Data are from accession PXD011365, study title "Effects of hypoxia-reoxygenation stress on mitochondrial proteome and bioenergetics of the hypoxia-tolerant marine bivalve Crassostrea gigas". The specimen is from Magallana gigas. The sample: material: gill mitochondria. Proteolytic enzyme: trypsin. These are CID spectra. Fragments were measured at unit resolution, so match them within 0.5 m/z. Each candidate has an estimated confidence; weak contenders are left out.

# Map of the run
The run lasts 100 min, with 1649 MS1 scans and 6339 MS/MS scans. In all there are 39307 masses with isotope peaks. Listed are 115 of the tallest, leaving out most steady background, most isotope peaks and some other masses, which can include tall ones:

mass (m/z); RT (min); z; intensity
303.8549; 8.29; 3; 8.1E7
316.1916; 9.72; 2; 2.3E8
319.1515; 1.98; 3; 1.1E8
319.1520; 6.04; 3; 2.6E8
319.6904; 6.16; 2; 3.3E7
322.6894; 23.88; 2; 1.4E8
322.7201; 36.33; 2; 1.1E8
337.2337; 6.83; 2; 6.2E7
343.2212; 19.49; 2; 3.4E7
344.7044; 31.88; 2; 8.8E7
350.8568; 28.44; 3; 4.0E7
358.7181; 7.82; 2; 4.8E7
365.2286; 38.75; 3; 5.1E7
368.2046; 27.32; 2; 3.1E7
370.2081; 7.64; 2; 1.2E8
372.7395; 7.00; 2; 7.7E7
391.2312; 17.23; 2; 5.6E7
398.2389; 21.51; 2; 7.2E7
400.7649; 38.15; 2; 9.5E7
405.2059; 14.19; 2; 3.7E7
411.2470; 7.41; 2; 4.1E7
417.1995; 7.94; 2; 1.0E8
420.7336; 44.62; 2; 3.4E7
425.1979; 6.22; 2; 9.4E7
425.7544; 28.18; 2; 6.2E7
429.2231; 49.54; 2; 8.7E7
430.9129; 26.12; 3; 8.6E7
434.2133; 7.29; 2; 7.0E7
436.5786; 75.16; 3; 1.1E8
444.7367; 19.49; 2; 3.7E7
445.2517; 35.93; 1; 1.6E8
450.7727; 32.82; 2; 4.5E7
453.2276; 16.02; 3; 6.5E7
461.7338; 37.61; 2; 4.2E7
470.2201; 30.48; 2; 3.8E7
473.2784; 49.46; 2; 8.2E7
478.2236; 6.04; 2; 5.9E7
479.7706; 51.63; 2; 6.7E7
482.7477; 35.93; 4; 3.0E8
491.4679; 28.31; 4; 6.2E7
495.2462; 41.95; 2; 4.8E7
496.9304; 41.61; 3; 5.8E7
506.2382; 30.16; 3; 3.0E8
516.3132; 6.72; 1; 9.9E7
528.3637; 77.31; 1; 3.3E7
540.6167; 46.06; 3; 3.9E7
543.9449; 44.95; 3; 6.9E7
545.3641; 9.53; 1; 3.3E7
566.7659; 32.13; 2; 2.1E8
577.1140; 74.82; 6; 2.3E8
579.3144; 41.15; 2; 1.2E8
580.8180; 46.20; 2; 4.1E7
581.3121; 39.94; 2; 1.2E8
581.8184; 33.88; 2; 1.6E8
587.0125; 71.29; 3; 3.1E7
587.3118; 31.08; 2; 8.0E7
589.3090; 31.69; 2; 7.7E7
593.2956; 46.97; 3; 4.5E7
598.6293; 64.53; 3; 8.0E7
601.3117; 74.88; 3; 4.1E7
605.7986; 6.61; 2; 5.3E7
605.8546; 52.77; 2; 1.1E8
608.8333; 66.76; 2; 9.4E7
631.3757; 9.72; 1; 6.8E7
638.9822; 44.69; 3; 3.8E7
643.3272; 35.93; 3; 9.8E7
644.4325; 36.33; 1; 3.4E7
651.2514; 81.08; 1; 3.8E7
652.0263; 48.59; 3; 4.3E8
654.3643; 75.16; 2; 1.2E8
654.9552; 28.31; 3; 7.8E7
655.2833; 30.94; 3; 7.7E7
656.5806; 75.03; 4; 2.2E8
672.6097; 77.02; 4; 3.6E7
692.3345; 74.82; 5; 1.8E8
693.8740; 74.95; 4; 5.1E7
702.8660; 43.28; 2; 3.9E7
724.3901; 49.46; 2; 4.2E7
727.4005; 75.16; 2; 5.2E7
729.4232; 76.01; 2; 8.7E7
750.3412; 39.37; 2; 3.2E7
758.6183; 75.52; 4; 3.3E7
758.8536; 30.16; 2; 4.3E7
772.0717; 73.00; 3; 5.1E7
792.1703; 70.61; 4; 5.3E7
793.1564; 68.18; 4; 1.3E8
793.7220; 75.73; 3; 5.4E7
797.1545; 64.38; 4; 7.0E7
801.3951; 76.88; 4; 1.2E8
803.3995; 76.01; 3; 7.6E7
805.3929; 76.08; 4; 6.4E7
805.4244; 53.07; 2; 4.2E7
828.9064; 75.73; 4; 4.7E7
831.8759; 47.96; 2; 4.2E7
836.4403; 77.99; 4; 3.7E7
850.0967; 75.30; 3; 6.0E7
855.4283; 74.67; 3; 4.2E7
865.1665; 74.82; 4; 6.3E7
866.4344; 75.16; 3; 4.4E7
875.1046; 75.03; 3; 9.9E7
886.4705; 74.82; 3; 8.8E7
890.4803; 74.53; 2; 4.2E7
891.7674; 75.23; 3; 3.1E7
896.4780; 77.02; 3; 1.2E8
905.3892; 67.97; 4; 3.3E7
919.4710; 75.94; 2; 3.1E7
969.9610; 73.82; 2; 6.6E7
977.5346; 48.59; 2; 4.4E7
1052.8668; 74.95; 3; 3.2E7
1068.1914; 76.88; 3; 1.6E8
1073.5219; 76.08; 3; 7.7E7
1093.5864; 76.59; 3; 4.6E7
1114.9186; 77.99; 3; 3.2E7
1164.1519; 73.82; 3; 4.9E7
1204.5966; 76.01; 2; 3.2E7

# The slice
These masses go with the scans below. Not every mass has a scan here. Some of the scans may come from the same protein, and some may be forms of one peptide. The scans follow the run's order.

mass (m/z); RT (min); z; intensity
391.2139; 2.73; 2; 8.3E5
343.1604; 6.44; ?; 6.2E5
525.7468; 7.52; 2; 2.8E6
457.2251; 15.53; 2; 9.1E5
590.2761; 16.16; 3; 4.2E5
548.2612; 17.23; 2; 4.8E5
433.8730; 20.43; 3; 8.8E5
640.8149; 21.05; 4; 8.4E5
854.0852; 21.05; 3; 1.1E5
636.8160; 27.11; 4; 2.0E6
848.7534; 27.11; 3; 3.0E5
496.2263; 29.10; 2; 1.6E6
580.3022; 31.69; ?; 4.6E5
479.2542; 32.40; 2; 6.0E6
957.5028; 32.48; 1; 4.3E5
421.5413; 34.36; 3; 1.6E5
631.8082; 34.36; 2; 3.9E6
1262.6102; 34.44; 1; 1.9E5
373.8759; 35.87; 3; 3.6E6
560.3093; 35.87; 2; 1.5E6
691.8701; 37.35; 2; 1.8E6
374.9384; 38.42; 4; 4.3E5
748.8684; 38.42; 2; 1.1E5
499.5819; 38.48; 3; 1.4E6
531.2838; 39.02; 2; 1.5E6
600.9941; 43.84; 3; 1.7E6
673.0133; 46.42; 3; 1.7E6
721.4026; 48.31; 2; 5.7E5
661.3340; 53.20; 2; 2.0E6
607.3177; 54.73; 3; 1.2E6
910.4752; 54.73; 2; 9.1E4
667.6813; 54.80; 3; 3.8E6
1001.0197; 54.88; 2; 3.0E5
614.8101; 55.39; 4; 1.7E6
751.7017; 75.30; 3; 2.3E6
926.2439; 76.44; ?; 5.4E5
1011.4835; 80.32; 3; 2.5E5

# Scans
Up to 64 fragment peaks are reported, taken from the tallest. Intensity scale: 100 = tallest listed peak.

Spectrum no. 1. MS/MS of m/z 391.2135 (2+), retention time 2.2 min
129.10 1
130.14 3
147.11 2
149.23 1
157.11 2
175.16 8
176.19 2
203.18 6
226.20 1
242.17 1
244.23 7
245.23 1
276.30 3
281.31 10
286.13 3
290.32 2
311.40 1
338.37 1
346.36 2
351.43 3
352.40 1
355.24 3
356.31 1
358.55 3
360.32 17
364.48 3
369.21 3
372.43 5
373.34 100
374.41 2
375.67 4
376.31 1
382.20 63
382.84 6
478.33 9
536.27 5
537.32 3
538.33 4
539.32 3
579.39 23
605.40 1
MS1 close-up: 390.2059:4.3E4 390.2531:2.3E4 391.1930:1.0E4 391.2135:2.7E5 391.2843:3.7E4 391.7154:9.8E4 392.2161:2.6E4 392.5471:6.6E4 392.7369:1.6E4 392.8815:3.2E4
Fragment annotation: 147.11 = y1, 244.23 = y2, 478.33 = y4, 579.39 = y5, 290.32 = y5^2+, 203.18 = b2, 538.33 = b5, 130.14 = y1-17, 281.31 = y5-18^2+, 286.13 = b3-18, 175.16 = a2, 276.30 = a3, 382.20 = prec-18^2+
Suggested sequence: TTTPHPK
Posterior probability: 55%
Other candidates: another sequence or form - 45%
From: Hydroxysteroid dehydrogenase-like protein 2 (CGI_10023479, K1QC27, Magallana gigas), if the peptide is right

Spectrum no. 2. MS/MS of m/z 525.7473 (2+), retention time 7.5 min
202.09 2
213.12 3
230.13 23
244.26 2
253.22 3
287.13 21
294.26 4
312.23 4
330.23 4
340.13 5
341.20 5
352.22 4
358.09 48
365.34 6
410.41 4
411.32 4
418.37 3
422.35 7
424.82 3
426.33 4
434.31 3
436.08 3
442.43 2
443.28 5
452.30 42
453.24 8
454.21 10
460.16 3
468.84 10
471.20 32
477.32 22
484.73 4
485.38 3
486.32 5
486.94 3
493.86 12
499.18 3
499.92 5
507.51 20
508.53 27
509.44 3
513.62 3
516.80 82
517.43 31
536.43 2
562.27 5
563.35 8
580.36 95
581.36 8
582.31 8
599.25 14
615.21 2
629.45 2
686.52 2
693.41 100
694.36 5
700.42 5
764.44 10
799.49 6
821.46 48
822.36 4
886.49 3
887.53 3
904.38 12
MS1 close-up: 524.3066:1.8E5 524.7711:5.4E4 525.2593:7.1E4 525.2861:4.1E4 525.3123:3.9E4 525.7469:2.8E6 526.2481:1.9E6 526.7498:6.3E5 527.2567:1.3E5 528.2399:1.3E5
Fragment annotation: 294.26 = y2, 365.34 = y3, 452.30 = y4, 580.36 = y5, 693.41 = y6, 764.44 = y7, 821.46 = y8, 468.84 = y9^2+, 230.13 = b2, 287.13 = b3, 358.09 = b4, 471.20 = b5, 599.25 = b6, 904.38 = b9, 434.31 = y4-18, 562.27 = y5-18, 563.35 = y5-17, 213.12 = b2-17, 340.13 = b4-18, 341.20 = b4-17, 454.21 = b5-17, 582.31 = b6-17, 886.49 = b9-18, 202.09 = a2, 330.23 = a4, 443.28 = a5, 516.80 = prec-18^2+, 694.36 = y6 isotope, 822.36 = y8 isotope
Suggested sequence: NDGAIQSAM(+15.99)K
Posterior probability: 99%
From: Hydroxysteroid dehydrogenase-like protein 2 (CGI_10023479, K1QC27, Magallana gigas)

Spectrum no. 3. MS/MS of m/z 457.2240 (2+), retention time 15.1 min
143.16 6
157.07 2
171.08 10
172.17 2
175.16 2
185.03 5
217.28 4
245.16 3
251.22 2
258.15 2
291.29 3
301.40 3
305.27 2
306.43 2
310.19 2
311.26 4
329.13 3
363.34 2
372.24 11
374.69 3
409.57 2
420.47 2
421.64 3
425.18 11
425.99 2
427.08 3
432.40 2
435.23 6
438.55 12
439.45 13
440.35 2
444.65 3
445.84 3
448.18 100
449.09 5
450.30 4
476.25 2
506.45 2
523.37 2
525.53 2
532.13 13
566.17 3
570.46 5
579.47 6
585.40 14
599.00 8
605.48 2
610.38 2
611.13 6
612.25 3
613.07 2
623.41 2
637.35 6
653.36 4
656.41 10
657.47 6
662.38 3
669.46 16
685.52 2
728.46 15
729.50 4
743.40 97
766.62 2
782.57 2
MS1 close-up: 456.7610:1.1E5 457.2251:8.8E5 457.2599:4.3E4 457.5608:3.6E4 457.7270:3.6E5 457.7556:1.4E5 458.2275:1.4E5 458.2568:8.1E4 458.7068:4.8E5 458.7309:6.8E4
Fragment annotation: 291.29 = y3, 585.40 = y5, 656.41 = y6, 743.40 = y7, 372.24 = y7^2+, 171.08 = b2, 623.41 = b6, 311.26 = b4-18, 143.16 = a2, 448.18 = prec-18^2+, 657.47 = y6 isotope
Suggested sequence: AVSAFM(+15.99)SGK
Posterior probability: 95%
From: Hydroxysteroid dehydrogenase-like protein 2 (CGI_10023479, K1QC27, Magallana gigas)

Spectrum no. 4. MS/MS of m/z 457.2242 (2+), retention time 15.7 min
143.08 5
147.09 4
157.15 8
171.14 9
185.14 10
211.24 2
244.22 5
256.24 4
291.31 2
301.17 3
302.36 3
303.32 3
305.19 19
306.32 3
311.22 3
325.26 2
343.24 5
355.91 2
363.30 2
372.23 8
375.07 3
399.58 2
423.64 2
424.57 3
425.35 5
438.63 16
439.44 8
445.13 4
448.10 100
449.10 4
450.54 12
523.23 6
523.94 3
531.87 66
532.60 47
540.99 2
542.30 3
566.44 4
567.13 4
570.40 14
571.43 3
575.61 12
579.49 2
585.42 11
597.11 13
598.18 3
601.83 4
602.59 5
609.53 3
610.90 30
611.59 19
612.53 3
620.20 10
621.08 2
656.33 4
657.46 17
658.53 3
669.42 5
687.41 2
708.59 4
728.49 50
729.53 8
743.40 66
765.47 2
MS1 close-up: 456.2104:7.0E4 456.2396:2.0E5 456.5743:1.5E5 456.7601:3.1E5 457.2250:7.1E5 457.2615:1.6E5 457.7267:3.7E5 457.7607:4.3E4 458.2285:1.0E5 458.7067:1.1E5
Same precursor as scan 3. The peaks in common include that scan's b2, y3, y5, y6, y7 and y7^2+.
Fragment annotation: 147.09 = y1, 291.31 = y3, 585.42 = y5, 656.33 = y6, 743.40 = y7, 372.23 = y7^2+, 171.14 = b2, 311.22 = b4-18, 448.10 = prec-18^2+
Suggested sequence: AVSAFM(+15.99)SGK
Posterior probability: 95%
From: Hydroxysteroid dehydrogenase-like protein 2 (CGI_10023479, K1QC27, Magallana gigas)

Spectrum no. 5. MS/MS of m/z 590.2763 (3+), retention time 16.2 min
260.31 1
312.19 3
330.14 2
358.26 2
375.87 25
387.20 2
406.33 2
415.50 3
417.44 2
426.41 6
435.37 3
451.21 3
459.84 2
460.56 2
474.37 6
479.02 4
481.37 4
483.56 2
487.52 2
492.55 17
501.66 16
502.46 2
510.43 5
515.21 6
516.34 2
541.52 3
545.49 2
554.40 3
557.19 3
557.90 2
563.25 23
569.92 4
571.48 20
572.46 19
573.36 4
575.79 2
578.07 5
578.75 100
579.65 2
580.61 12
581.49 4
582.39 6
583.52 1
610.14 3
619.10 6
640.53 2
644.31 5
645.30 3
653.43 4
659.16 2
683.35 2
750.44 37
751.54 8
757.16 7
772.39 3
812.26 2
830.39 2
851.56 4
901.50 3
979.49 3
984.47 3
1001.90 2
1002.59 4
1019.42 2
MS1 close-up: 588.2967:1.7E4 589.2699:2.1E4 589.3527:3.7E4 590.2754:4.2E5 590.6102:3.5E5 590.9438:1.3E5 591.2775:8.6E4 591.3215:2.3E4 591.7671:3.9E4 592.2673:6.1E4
Fragment annotation: 435.37 = y5, 582.39 = y6, 653.43 = y7, 750.44 = y8, 375.87 = y8^2+, 851.56 = y9, 426.41 = y9^2+, 979.49 = y11, 554.40 = y12^2+, 619.10 = y13^2+, 757.16 = y15^2+, 510.43 = b9^2+, 644.31 = b5-18, 772.39 = b6-18, 830.39 = b7-17, 501.66 = b9-18^2+ or b9-17^2+, 583.52 = y6 isotope, 751.54 = y8 isotope
Suggested sequence: QQM(+15.99)EEKGATPAFGSGSK
Posterior probability: 99%
From: Hydroxysteroid dehydrogenase-like protein 2 (CGI_10023479, K1QC27, Magallana gigas)

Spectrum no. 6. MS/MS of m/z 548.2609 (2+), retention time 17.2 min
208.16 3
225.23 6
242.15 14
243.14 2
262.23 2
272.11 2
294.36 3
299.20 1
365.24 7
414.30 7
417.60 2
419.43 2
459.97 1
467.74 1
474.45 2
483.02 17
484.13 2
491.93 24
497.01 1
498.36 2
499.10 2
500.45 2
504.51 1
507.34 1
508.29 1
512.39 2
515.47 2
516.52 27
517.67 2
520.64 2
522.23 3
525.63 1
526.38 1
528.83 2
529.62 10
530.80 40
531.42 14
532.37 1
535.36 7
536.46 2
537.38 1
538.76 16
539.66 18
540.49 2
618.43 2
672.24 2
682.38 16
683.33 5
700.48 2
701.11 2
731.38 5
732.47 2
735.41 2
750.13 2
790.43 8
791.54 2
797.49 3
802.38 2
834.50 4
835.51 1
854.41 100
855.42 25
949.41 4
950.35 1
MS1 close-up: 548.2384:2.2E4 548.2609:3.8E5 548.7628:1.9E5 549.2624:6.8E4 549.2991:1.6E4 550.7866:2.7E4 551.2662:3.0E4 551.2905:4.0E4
Fragment annotation: 294.36 = y2, 365.24 = y3, 535.36 = y5, 682.38 = y6, 797.49 = y7, 854.41 = y8, 491.93 = y9^2+, 242.15 = b2, 414.30 = b4, 618.43 = b6, 731.38 = b7, 802.38 = b8, 949.41 = b9, 483.02 = y9-18^2+, 225.23 = b2-17, 536.46 = y5 isotope, 683.33 = y6 isotope, 732.47 = b7 isotope, 855.42 = y8 isotope, 950.35 = b9 isotope
Suggested sequence: IQGDM(+15.99)GLAM(+15.99)K
Posterior probability: 99%
From: Hydroxysteroid dehydrogenase-like protein 2 (CGI_10023479, K1QC27, Magallana gigas)

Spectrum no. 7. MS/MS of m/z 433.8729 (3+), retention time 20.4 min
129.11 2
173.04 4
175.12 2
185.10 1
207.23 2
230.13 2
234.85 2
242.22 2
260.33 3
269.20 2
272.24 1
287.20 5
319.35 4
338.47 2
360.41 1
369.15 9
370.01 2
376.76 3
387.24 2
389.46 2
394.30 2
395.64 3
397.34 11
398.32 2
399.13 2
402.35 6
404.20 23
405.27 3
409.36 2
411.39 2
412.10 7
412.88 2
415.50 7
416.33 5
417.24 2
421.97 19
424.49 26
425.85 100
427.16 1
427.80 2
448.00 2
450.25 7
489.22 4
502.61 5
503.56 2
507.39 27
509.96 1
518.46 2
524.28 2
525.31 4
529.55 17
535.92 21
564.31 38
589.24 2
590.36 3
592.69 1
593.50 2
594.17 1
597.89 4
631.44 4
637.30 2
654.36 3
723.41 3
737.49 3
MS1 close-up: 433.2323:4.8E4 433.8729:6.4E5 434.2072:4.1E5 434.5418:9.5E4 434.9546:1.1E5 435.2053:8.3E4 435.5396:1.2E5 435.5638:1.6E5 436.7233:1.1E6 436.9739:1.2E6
Fragment annotation: -
Suggested sequence: no confident match

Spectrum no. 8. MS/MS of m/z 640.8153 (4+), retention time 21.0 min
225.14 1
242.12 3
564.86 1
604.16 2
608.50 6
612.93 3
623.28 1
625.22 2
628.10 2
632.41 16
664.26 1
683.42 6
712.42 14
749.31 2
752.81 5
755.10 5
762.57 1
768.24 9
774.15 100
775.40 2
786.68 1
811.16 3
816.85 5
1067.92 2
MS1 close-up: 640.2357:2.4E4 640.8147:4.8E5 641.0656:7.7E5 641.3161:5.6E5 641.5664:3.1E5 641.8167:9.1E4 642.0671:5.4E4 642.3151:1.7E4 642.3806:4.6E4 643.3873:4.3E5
Fragment annotation: 712.42 = y20^3+, 242.12 = b2, 628.10 = b7, 775.40 = b8, 774.15 = b15^2+
Suggested sequence: IQGQSGGM(+15.99)TIGRTENPDQDKNAVK
Posterior probability: 99%
From: Uncharacterized protein (CGI_10003795, K1PCN1, Magallana gigas)

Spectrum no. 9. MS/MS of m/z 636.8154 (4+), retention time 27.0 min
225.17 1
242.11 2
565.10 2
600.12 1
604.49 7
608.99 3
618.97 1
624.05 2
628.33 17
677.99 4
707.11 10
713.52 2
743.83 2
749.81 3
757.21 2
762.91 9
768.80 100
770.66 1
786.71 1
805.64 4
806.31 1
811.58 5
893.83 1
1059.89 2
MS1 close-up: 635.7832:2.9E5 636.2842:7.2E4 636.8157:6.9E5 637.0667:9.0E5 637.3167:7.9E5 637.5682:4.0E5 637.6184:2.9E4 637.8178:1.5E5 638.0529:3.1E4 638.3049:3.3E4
Relative to scan 8, this peptide measures about 16.00 Da lighter. Recurring here: that scan's b2 and b7. Moved by the same mass, divided by the ion's charge: that scan's y20^3+ to 707.11.
Fragment annotation: 677.99 = y19^3+, 1059.89 = y20^2+, 707.11 = y20^3+, 768.80 = y22^3+, 242.11 = b2, 628.33 = b7
Suggested sequence: IQGQSGGMTIGRTENPDQDKNAVK
Posterior probability: 90%
From: Uncharacterized protein (CGI_10003795, K1PCN1, Magallana gigas)

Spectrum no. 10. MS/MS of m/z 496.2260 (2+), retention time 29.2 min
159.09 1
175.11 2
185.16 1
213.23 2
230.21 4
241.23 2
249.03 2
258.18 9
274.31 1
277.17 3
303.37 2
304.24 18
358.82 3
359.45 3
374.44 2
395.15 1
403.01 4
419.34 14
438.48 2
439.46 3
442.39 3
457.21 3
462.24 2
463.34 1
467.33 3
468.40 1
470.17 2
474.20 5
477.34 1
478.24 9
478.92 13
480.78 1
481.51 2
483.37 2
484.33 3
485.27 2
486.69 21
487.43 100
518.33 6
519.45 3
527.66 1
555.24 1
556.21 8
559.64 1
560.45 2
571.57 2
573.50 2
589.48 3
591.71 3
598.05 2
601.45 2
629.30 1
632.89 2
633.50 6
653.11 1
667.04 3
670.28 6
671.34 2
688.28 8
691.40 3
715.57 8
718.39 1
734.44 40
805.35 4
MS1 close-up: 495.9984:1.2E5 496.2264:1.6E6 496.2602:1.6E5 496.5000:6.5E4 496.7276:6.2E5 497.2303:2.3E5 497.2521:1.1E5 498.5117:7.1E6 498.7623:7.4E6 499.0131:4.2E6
Fragment annotation: 175.11 = y1, 304.24 = y2, 419.34 = y3, 518.33 = y4, 633.50 = y5, 734.44 = y6, 805.35 = y7, 258.18 = b2, 474.20 = b4, 573.50 = b5, 688.28 = b6, 670.28 = b6-18, 230.21 = a2, 487.43 = prec-18^2+, 671.34 = b6-18 isotope
Suggested sequence: WATDVDER
Posterior probability: 99%
From: Probable D-lactate dehydrogenase, mitochondrial (A0A8W8JWW1, Magallana gigas)

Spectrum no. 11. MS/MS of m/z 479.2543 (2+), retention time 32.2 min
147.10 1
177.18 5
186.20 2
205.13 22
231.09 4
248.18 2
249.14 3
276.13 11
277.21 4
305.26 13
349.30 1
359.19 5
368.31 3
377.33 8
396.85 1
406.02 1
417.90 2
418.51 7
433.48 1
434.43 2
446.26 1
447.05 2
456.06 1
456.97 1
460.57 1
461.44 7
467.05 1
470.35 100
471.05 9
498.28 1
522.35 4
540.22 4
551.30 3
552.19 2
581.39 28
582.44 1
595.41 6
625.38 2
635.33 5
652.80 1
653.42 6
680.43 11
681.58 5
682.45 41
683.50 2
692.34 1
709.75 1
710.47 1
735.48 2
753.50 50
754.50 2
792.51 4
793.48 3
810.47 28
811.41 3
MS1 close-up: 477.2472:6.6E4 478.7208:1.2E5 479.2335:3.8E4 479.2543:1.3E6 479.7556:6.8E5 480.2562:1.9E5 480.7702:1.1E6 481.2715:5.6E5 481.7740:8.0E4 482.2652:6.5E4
Fragment annotation: 305.26 = y3, 581.39 = y5, 682.45 = y6, 753.50 = y7, 810.47 = y8, 205.13 = b2, 276.13 = b3, 540.22 = b5, 653.42 = b6, 735.48 = y7-18, 368.31 = y7-18^2+, 792.51 = y8-18, 359.19 = b4-18, 522.35 = b5-18, 635.33 = b6-18, 177.18 = a2, 625.38 = a6, 377.33 = b4 or y7^2+, 470.35 = prec-18^2+, 582.44 = y5 isotope, 683.50 = y6 isotope, 754.50 = y7 isotope
Suggested sequence: FGATYIGTK
Posterior probability: 99%
From: Mitochondrial import receptor subunit TOM40-like protein 1 (A0A8W8KUA5, Magallana gigas)

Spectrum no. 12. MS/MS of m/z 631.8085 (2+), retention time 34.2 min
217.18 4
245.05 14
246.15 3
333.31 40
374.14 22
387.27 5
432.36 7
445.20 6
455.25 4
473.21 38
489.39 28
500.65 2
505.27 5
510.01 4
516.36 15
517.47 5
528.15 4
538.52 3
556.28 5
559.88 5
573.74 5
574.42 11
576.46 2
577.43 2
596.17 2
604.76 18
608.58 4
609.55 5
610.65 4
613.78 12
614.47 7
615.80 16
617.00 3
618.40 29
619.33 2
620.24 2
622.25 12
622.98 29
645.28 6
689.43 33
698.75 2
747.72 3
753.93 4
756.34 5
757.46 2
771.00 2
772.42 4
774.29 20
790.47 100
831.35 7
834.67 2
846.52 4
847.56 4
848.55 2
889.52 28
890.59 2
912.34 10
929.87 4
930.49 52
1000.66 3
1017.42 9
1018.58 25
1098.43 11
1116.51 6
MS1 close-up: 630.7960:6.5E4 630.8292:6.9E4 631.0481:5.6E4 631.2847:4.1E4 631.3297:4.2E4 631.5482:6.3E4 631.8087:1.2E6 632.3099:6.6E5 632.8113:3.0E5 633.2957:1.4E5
Fragment annotation: 333.31 = y3, 432.36 = y4, 489.39 = y5, 618.40 = y6, 689.43 = y7, 790.47 = y8, 889.52 = y9, 1018.58 = y10, 245.05 = b2, 374.14 = b3, 473.21 = b4, 645.28 = b6, 774.29 = b7, 831.35 = b8, 930.49 = b9, 1017.42 = b10, 1116.51 = b11, 772.42 = y8-18, 1000.66 = y10-18, 455.25 = b4-18, 556.28 = b5-18, 756.34 = b7-18, 912.34 = b9-18, 217.18 = a2, 574.42 = y11^2+ or b5, 622.98 = prec-18^2+, 619.33 = y6 isotope, 757.46 = b7-18 isotope, 890.59 = y9 isotope
Suggested sequence: DEEVTAEGVSVK
Posterior probability: 99%
From: Uncharacterized protein (CGI_10003795, K1PCN1, Magallana gigas)

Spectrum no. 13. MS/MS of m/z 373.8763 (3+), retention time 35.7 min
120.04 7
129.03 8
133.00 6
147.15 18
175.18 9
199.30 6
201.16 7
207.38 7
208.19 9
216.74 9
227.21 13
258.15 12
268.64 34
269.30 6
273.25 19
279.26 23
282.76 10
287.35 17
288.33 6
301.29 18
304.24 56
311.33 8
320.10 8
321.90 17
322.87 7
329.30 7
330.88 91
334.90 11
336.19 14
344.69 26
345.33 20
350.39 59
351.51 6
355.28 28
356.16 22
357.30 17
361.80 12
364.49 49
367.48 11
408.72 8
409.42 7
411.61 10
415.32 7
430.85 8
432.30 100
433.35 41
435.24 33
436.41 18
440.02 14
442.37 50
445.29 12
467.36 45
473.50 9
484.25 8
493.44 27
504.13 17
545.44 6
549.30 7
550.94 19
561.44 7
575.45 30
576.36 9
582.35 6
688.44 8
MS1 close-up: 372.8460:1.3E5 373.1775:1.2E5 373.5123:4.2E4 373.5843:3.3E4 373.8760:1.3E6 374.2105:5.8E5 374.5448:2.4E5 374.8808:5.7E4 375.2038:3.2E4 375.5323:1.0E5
Fragment annotation: 175.18 = y1, 304.24 = y2, 432.30 = y3, 216.74 = y3^2+, 545.44 = y4, 273.25 = y4^2+, 440.02 = y7^2+, 575.45 = b5, 688.44 = b6, 344.69 = b6^2+, 408.72 = b7^2+, 473.50 = b8^2+, 415.32 = y3-17, 504.13 = y8^2+ or b4, 120.04 = imm. F, 433.35 = y3 isotope, 576.36 = b5 isotope
Suggested sequence: IKFDAIQER
Posterior probability: 98%
From: Uncharacterized protein (CGI_10003795, K1PCN1, Magallana gigas)

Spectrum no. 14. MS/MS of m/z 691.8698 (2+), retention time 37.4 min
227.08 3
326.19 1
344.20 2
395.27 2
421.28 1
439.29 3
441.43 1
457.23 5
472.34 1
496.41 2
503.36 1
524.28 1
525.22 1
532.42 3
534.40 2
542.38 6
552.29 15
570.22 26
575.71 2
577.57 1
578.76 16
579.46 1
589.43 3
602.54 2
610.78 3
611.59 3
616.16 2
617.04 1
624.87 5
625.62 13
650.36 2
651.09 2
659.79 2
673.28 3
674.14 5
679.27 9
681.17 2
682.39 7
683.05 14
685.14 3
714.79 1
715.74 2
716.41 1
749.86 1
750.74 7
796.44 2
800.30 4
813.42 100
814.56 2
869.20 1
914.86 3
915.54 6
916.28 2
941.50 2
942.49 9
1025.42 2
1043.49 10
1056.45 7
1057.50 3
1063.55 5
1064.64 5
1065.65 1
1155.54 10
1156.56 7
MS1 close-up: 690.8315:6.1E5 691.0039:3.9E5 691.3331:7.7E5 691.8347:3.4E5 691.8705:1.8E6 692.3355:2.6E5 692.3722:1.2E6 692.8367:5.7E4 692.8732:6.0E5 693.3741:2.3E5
Fragment annotation: 813.42 = y7, 942.49 = y8, 1043.49 = y9, 578.76 = y10^2+, 227.08 = b2, 570.22 = b5, 552.29 = b5-18, 650.36 = b6-17, 542.38 = a5, 683.05 = prec-18^2+, 814.56 = y7 isotope
Suggested sequence: ILLTEPPM(+15.99)NPNK
Posterior probability: 99%
From: Actin-related protein 2 (CGI_10013850, K1QFS4, Magallana gigas)

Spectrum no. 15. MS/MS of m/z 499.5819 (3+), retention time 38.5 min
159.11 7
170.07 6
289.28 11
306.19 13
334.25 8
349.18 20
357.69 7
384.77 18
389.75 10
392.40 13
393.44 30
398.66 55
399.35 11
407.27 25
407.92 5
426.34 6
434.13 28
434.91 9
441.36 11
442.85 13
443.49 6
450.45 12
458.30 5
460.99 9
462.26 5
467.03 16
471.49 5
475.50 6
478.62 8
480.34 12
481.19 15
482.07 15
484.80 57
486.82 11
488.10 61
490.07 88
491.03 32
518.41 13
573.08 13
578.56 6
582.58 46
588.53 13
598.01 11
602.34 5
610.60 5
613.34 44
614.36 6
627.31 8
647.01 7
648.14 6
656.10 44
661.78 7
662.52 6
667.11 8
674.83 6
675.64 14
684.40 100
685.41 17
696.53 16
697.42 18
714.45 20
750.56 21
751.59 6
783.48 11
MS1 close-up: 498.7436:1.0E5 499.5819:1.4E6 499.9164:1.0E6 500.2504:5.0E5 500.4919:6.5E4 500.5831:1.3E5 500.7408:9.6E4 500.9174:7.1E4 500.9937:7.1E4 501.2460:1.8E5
Fragment annotation: 349.18 = y3, 450.45 = y4, 613.34 = y5, 684.40 = y6, 783.48 = y7, 392.40 = y7^2+, 460.99 = y8^2+, 518.41 = y9^2+, 582.58 = y10^2+, 656.10 = y11^2+, 334.25 = b2, 462.26 = b3, 289.28 = b4^2+, 714.45 = b5, 357.69 = b5^2+, 407.27 = b6^2+, 442.85 = b7^2+, 697.42 = b5-17, 306.19 = a2, 614.36 = y5 isotope, 685.41 = y6 isotope
Suggested sequence: WFKDHVAYTMAK
Posterior probability: 99%
From: Hydroxysteroid dehydrogenase-like protein 2 (CGI_10023479, K1QC27, Magallana gigas)

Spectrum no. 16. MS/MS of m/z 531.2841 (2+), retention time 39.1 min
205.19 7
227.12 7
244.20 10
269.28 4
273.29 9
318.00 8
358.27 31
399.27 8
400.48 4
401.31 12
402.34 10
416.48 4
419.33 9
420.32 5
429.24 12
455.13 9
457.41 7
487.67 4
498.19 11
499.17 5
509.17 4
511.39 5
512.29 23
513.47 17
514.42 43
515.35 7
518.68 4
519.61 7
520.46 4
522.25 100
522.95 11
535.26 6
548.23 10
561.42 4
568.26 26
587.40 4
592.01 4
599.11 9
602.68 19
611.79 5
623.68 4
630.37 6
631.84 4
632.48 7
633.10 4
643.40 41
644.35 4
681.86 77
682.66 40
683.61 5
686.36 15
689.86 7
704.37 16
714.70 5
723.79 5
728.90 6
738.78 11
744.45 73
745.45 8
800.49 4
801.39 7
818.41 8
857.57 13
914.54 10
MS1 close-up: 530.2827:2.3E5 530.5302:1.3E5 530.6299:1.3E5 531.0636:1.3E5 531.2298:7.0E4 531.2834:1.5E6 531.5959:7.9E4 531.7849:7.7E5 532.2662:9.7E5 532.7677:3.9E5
Fragment annotation: 244.20 = y2, 358.27 = y3, 457.41 = y4, 514.42 = y5, 643.40 = y6, 744.45 = y7, 857.57 = y8, 429.24 = y8^2+, 914.54 = y9, 205.19 = b2, 419.33 = b4, 548.23 = b5, 704.37 = b7, 818.41 = b8, 227.12 = y2-17, 401.31 = b4-18, 587.40 = b6-18, 686.36 = b7-18, 800.49 = b8-18, 801.39 = b8-17, 522.25 = prec-18^2+, 515.35 = y5 isotope, 644.35 = y6 isotope, 745.45 = y7 isotope
Suggested sequence: FGLTEGVNPK
Posterior probability: 99%
From: S-(hydroxymethyl)glutathione dehydrogenase (A0A8W8MRK6, Magallana gigas)

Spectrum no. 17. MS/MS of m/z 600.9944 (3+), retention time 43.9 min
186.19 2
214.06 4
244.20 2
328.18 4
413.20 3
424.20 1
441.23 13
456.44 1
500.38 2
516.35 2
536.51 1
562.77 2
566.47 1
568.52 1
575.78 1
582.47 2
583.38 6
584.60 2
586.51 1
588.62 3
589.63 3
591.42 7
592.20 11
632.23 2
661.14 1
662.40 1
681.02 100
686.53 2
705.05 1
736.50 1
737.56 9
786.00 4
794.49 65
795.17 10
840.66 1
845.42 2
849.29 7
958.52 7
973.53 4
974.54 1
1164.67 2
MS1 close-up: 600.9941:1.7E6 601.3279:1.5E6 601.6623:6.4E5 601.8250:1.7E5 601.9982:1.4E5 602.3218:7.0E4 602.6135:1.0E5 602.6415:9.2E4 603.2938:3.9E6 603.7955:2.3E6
Fragment annotation: 681.02 = y13^2+, 737.56 = y14^2+, 794.49 = y15^2+, 214.06 = b2, 328.18 = b3, 441.23 = b4, 413.20 = a4
Suggested sequence: NVNIPVPAGVEHGQTIR
Posterior probability: 90%
From: DnaJ-like protein subfamily A member 3, mitochondrial (A0A8W8L3Y5, Magallana gigas)

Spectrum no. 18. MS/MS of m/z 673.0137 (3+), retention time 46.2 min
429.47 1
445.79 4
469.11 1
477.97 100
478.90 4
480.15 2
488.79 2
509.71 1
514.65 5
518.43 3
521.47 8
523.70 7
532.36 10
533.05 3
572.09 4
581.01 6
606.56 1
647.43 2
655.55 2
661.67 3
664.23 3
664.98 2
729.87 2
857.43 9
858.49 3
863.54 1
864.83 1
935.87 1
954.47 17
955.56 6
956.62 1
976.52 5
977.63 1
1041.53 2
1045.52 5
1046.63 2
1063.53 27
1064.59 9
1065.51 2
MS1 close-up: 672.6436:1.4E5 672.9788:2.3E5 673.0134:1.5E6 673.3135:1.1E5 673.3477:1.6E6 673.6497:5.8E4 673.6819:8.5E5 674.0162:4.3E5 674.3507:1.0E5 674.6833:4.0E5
Fragment annotation: 857.43 = y7, 954.47 = y8, 477.97 = y8^2+, 1041.53 = y9, 521.47 = y9^2+, 976.52 = b9, 1063.53 = b10, 532.36 = b10^2+, 581.01 = b11^2+, 1045.52 = b10-18, 858.49 = y7 isotope, 955.56 = y8 isotope, 977.63 = b9 isotope, 1046.63 = b10-18 isotope, 1064.59 = b10 isotope
Suggested sequence: SSNPHILNISPPLNM(+15.99)NPR
Posterior probability: 90%
From: Hydroxysteroid dehydrogenase-like protein 2 (CGI_10023479, K1QC27, Magallana gigas)

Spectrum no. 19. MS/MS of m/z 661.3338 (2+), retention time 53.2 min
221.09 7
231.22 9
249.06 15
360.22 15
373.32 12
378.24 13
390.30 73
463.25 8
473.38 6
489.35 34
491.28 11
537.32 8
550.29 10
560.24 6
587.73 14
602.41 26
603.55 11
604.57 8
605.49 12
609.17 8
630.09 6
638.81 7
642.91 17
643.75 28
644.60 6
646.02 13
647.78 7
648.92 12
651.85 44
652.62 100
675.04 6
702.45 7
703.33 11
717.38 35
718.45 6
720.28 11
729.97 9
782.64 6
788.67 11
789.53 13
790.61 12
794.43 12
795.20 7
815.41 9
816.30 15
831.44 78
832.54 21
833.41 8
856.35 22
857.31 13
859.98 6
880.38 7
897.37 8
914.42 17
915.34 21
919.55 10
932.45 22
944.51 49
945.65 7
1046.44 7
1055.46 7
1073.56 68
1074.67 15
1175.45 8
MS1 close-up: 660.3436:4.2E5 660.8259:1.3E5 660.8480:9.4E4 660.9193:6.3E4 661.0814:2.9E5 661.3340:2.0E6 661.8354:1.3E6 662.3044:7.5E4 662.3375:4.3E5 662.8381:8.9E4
Fragment annotation: 390.30 = y3, 489.35 = y4, 602.41 = y5, 717.38 = y6, 831.44 = y7, 944.51 = y8, 1073.56 = y9, 537.32 = y9^2+, 587.73 = y10^2+, 249.06 = b2, 378.24 = b3, 491.28 = b4, 720.28 = b6, 833.41 = b7, 932.45 = b8, 1046.44 = b9, 1175.45 = b10, 1055.46 = y9-18, 231.22 = b2-18, 360.22 = b3-18, 702.45 = b6-18, 703.33 = b6-17, 815.41 = b7-18, 816.30 = b7-17, 914.42 = b8-18, 221.09 = a2, 463.25 = a4, 652.62 = prec-18^2+, 603.55 = y5 isotope, 718.45 = y6 isotope, 832.54 = y7 isotope, 945.65 = y8 isotope, 1074.67 = y9 isotope
Suggested sequence: FTELNDLVNEK
Posterior probability: 99%
From: Allantoate amidinohydrolase (CGI_10016612, K1QWU9, Magallana gigas)

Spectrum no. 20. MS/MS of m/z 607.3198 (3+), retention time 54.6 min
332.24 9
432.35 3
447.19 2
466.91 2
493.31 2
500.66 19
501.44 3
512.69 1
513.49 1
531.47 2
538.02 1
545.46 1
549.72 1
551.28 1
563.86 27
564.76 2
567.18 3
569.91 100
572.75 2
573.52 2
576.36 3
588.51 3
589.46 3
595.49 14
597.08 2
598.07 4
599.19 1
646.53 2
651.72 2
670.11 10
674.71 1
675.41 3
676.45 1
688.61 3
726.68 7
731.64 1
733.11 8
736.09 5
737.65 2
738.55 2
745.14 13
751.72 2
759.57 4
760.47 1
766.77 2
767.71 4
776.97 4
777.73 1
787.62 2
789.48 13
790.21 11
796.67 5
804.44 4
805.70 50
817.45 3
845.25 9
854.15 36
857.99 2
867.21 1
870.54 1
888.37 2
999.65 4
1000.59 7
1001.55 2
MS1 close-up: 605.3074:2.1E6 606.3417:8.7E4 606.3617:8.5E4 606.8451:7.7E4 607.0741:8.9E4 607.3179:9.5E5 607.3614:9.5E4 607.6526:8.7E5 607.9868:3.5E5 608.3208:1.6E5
Fragment annotation: 332.24 = y4, 576.36 = y6, 675.41 = y7, 804.44 = y8, 588.51 = y12^2+, 670.11 = y13^2+, 726.68 = y14^2+, 776.97 = y15^2+, 805.70 = y16^2+, 854.15 = y17^2+, 569.91 = y17^3+, 817.45 = b8, 745.14 = b14^2+, 845.25 = y17-18^2+, 999.65 = b10-17, 500.66 = b10-17^2+, 789.48 = a8, 676.45 = y7 isotope
Suggested sequence: LPGTIYTAAKEVEDAGGK
Posterior probability: 99%
From: Hydroxysteroid dehydrogenase-like protein 2 (CGI_10023479, K1QC27, Magallana gigas)

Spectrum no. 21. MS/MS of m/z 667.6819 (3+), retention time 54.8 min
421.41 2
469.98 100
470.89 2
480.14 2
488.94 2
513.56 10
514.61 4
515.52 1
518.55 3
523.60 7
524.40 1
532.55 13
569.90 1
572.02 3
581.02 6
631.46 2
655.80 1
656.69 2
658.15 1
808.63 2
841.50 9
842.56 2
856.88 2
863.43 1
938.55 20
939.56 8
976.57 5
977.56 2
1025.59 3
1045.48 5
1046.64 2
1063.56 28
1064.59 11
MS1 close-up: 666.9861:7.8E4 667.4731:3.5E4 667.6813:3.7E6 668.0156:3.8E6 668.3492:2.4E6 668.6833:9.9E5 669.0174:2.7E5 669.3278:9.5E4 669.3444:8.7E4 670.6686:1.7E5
Compared with scan 18, this peptide measures about 16.00 Da lighter. Shared peaks include scan 18's b9, b10, b10^2+ and b11^2+. Moved by the same mass, divided by the ion's charge: that scan's y7 to 841.50, y8 to 938.55, y8^2+ to 469.98, y9 to 1025.59, y9^2+ to 513.56.
Fragment annotation: 841.50 = y7, 938.55 = y8, 469.98 = y8^2+, 1025.59 = y9, 513.56 = y9^2+, 976.57 = b9, 488.94 = b9^2+, 1063.56 = b10, 532.55 = b10^2+, 581.02 = b11^2+, 842.56 = y7 isotope, 939.56 = y8 isotope, 977.56 = b9 isotope, 1064.59 = b10 isotope
Suggested sequence: SSNPHILNISPPLNMNPR
Posterior probability: 90%
From: Hydroxysteroid dehydrogenase-like protein 2 (CGI_10023479, K1QC27, Magallana gigas)

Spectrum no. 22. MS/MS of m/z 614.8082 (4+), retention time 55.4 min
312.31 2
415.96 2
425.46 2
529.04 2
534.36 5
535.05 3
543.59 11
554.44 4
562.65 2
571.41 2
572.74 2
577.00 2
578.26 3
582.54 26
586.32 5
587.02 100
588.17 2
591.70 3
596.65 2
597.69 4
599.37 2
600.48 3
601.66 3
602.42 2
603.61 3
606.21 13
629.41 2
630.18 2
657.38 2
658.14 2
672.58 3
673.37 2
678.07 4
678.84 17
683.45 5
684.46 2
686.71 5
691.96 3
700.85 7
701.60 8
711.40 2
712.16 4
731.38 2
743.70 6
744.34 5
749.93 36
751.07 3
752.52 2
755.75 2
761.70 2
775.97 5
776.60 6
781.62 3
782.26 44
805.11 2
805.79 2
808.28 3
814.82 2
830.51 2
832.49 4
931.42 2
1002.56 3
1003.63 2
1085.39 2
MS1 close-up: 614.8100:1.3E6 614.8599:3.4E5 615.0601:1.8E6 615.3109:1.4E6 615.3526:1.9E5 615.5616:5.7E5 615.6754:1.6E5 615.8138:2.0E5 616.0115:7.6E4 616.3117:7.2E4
Fragment annotation: 312.31 = y2, 683.45 = y5, 830.51 = y6, 600.48 = y10^2+, 657.38 = y11^2+, 700.85 = y12^2+, 587.02 = y15^3+, 571.41 = b5, 543.59 = y9^2+ or y14^3+, 684.46 = y5 isotope
Suggested sequence: IPNVFKEEVSNNPGTFEELHR
Posterior probability: 99%
From: Mitochondrial import receptor subunit TOM40-like protein 1 (A0A8W8KUA5, Magallana gigas)

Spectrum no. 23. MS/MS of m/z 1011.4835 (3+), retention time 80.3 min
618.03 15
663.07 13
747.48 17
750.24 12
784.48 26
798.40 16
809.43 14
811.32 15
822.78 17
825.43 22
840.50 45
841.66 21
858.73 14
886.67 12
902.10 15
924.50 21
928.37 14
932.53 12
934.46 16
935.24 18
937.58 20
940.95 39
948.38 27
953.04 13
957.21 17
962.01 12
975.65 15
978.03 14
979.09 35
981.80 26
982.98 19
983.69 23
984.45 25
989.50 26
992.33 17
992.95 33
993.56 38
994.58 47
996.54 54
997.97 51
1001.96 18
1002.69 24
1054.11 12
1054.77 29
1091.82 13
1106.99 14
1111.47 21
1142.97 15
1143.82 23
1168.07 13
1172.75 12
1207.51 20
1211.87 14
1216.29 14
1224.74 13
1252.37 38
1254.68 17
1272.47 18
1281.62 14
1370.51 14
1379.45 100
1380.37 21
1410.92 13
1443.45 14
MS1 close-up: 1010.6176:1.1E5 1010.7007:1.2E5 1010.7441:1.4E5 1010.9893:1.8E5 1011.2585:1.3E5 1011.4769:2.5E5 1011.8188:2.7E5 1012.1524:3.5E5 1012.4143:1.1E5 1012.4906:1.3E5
Fragment annotation: -
Suggested sequence: not identified

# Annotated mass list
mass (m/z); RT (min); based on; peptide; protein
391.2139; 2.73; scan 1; TTTPHPK (uncertain); Hydroxysteroid dehydrogenase-like protein 2 (K1QC27), if the peptide is right
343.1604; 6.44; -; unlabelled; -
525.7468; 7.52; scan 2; NDGAIQSAM(+15.99)K; Hydroxysteroid dehydrogenase-like protein 2 (K1QC27)
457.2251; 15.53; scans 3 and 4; AVSAFM(+15.99)SGK; Hydroxysteroid dehydrogenase-like protein 2 (K1QC27)
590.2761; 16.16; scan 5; QQM(+15.99)EEKGATPAFGSGSK; Hydroxysteroid dehydrogenase-like protein 2 (K1QC27)
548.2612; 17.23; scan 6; IQGDM(+15.99)GLAM(+15.99)K; Hydroxysteroid dehydrogenase-like protein 2 (K1QC27)
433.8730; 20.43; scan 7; unlabelled; -
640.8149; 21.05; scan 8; IQGQSGGM(+15.99)TIGRTENPDQDKNAVK; Uncharacterized protein (K1PCN1)
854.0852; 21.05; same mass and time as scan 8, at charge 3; IQGQSGGM(+15.99)TIGRTENPDQDKNAVK; Uncharacterized protein (K1PCN1)
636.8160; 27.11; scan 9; IQGQSGGMTIGRTENPDQDKNAVK; Uncharacterized protein (K1PCN1)
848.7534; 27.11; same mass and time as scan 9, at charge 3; IQGQSGGMTIGRTENPDQDKNAVK; Uncharacterized protein (K1PCN1)
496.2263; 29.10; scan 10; WATDVDER; Probable D-lactate dehydrogenase, mitochondrial (A0A8W8JWW1)
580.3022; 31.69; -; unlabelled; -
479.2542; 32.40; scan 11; FGATYIGTK; Mitochondrial import receptor subunit TOM40-like protein 1 (A0A8W8KUA5)
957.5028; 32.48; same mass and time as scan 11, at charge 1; FGATYIGTK; Mitochondrial import receptor subunit TOM40-like protein 1 (A0A8W8KUA5)
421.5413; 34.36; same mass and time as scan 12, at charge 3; DEEVTAEGVSVK; Uncharacterized protein (K1PCN1)
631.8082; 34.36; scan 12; DEEVTAEGVSVK; Uncharacterized protein (K1PCN1)
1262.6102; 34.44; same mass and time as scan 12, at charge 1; DEEVTAEGVSVK; Uncharacterized protein (K1PCN1)
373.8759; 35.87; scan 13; IKFDAIQER; Uncharacterized protein (K1PCN1)
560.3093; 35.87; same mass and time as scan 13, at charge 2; IKFDAIQER; Uncharacterized protein (K1PCN1)
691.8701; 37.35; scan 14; ILLTEPPM(+15.99)NPNK; Actin-related protein 2 (K1QFS4)
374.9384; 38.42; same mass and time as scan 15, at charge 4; WFKDHVAYTMAK; Hydroxysteroid dehydrogenase-like protein 2 (K1QC27)
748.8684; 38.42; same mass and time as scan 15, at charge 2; WFKDHVAYTMAK; Hydroxysteroid dehydrogenase-like protein 2 (K1QC27)
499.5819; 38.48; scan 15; WFKDHVAYTMAK; Hydroxysteroid dehydrogenase-like protein 2 (K1QC27)
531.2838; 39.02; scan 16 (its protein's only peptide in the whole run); FGLTEGVNPK; S-(hydroxymethyl)glutathione dehydrogenase (A0A8W8MRK6) (rests on one peptide)
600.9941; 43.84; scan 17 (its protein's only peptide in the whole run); NVNIPVPAGVEHGQTIR; DnaJ-like protein subfamily A member 3, mitochondrial (A0A8W8L3Y5) (rests on one peptide)
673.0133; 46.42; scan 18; SSNPHILNISPPLNM(+15.99)NPR; Hydroxysteroid dehydrogenase-like protein 2 (K1QC27)
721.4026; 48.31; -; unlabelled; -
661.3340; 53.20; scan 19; FTELNDLVNEK; Allantoate amidinohydrolase (K1QWU9)
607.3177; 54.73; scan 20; LPGTIYTAAKEVEDAGGK; Hydroxysteroid dehydrogenase-like protein 2 (K1QC27)
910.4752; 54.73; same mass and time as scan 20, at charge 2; LPGTIYTAAKEVEDAGGK; Hydroxysteroid dehydrogenase-like protein 2 (K1QC27)
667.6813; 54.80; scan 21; SSNPHILNISPPLNMNPR; Hydroxysteroid dehydrogenase-like protein 2 (K1QC27)
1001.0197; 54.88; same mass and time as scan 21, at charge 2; SSNPHILNISPPLNMNPR; Hydroxysteroid dehydrogenase-like protein 2 (K1QC27)
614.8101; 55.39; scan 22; IPNVFKEEVSNNPGTFEELHR; Mitochondrial import receptor subunit TOM40-like protein 1 (A0A8W8KUA5)
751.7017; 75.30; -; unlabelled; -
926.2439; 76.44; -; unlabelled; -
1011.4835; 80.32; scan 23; unlabelled; -

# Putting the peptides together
- Scans 2, 3, 4, 5, 6, 15, 18, 20 and 21: 7 peptides of Hydroxysteroid dehydrogenase-like protein 2 (CGI_10023479, K1QC27, Magallana gigas). These scans cover residues 63-80, 90-99, 156-185, 300-316, 398-406 and 409-418 of its 431 residues. Scan 1 may belong here too.
- Scans 8, 9, 12 and 13: 3 peptides of Uncharacterized protein (CGI_10003795, K1PCN1, Magallana gigas). These scans cover residues 21-65 of its 293 residues.
- Scans 11 and 22: 2 peptides of Mitochondrial import receptor subunit TOM40-like protein 1 (A0A8W8KUA5, Magallana gigas). These scans cover residues 47-67 and 112-120 of its 349 residues.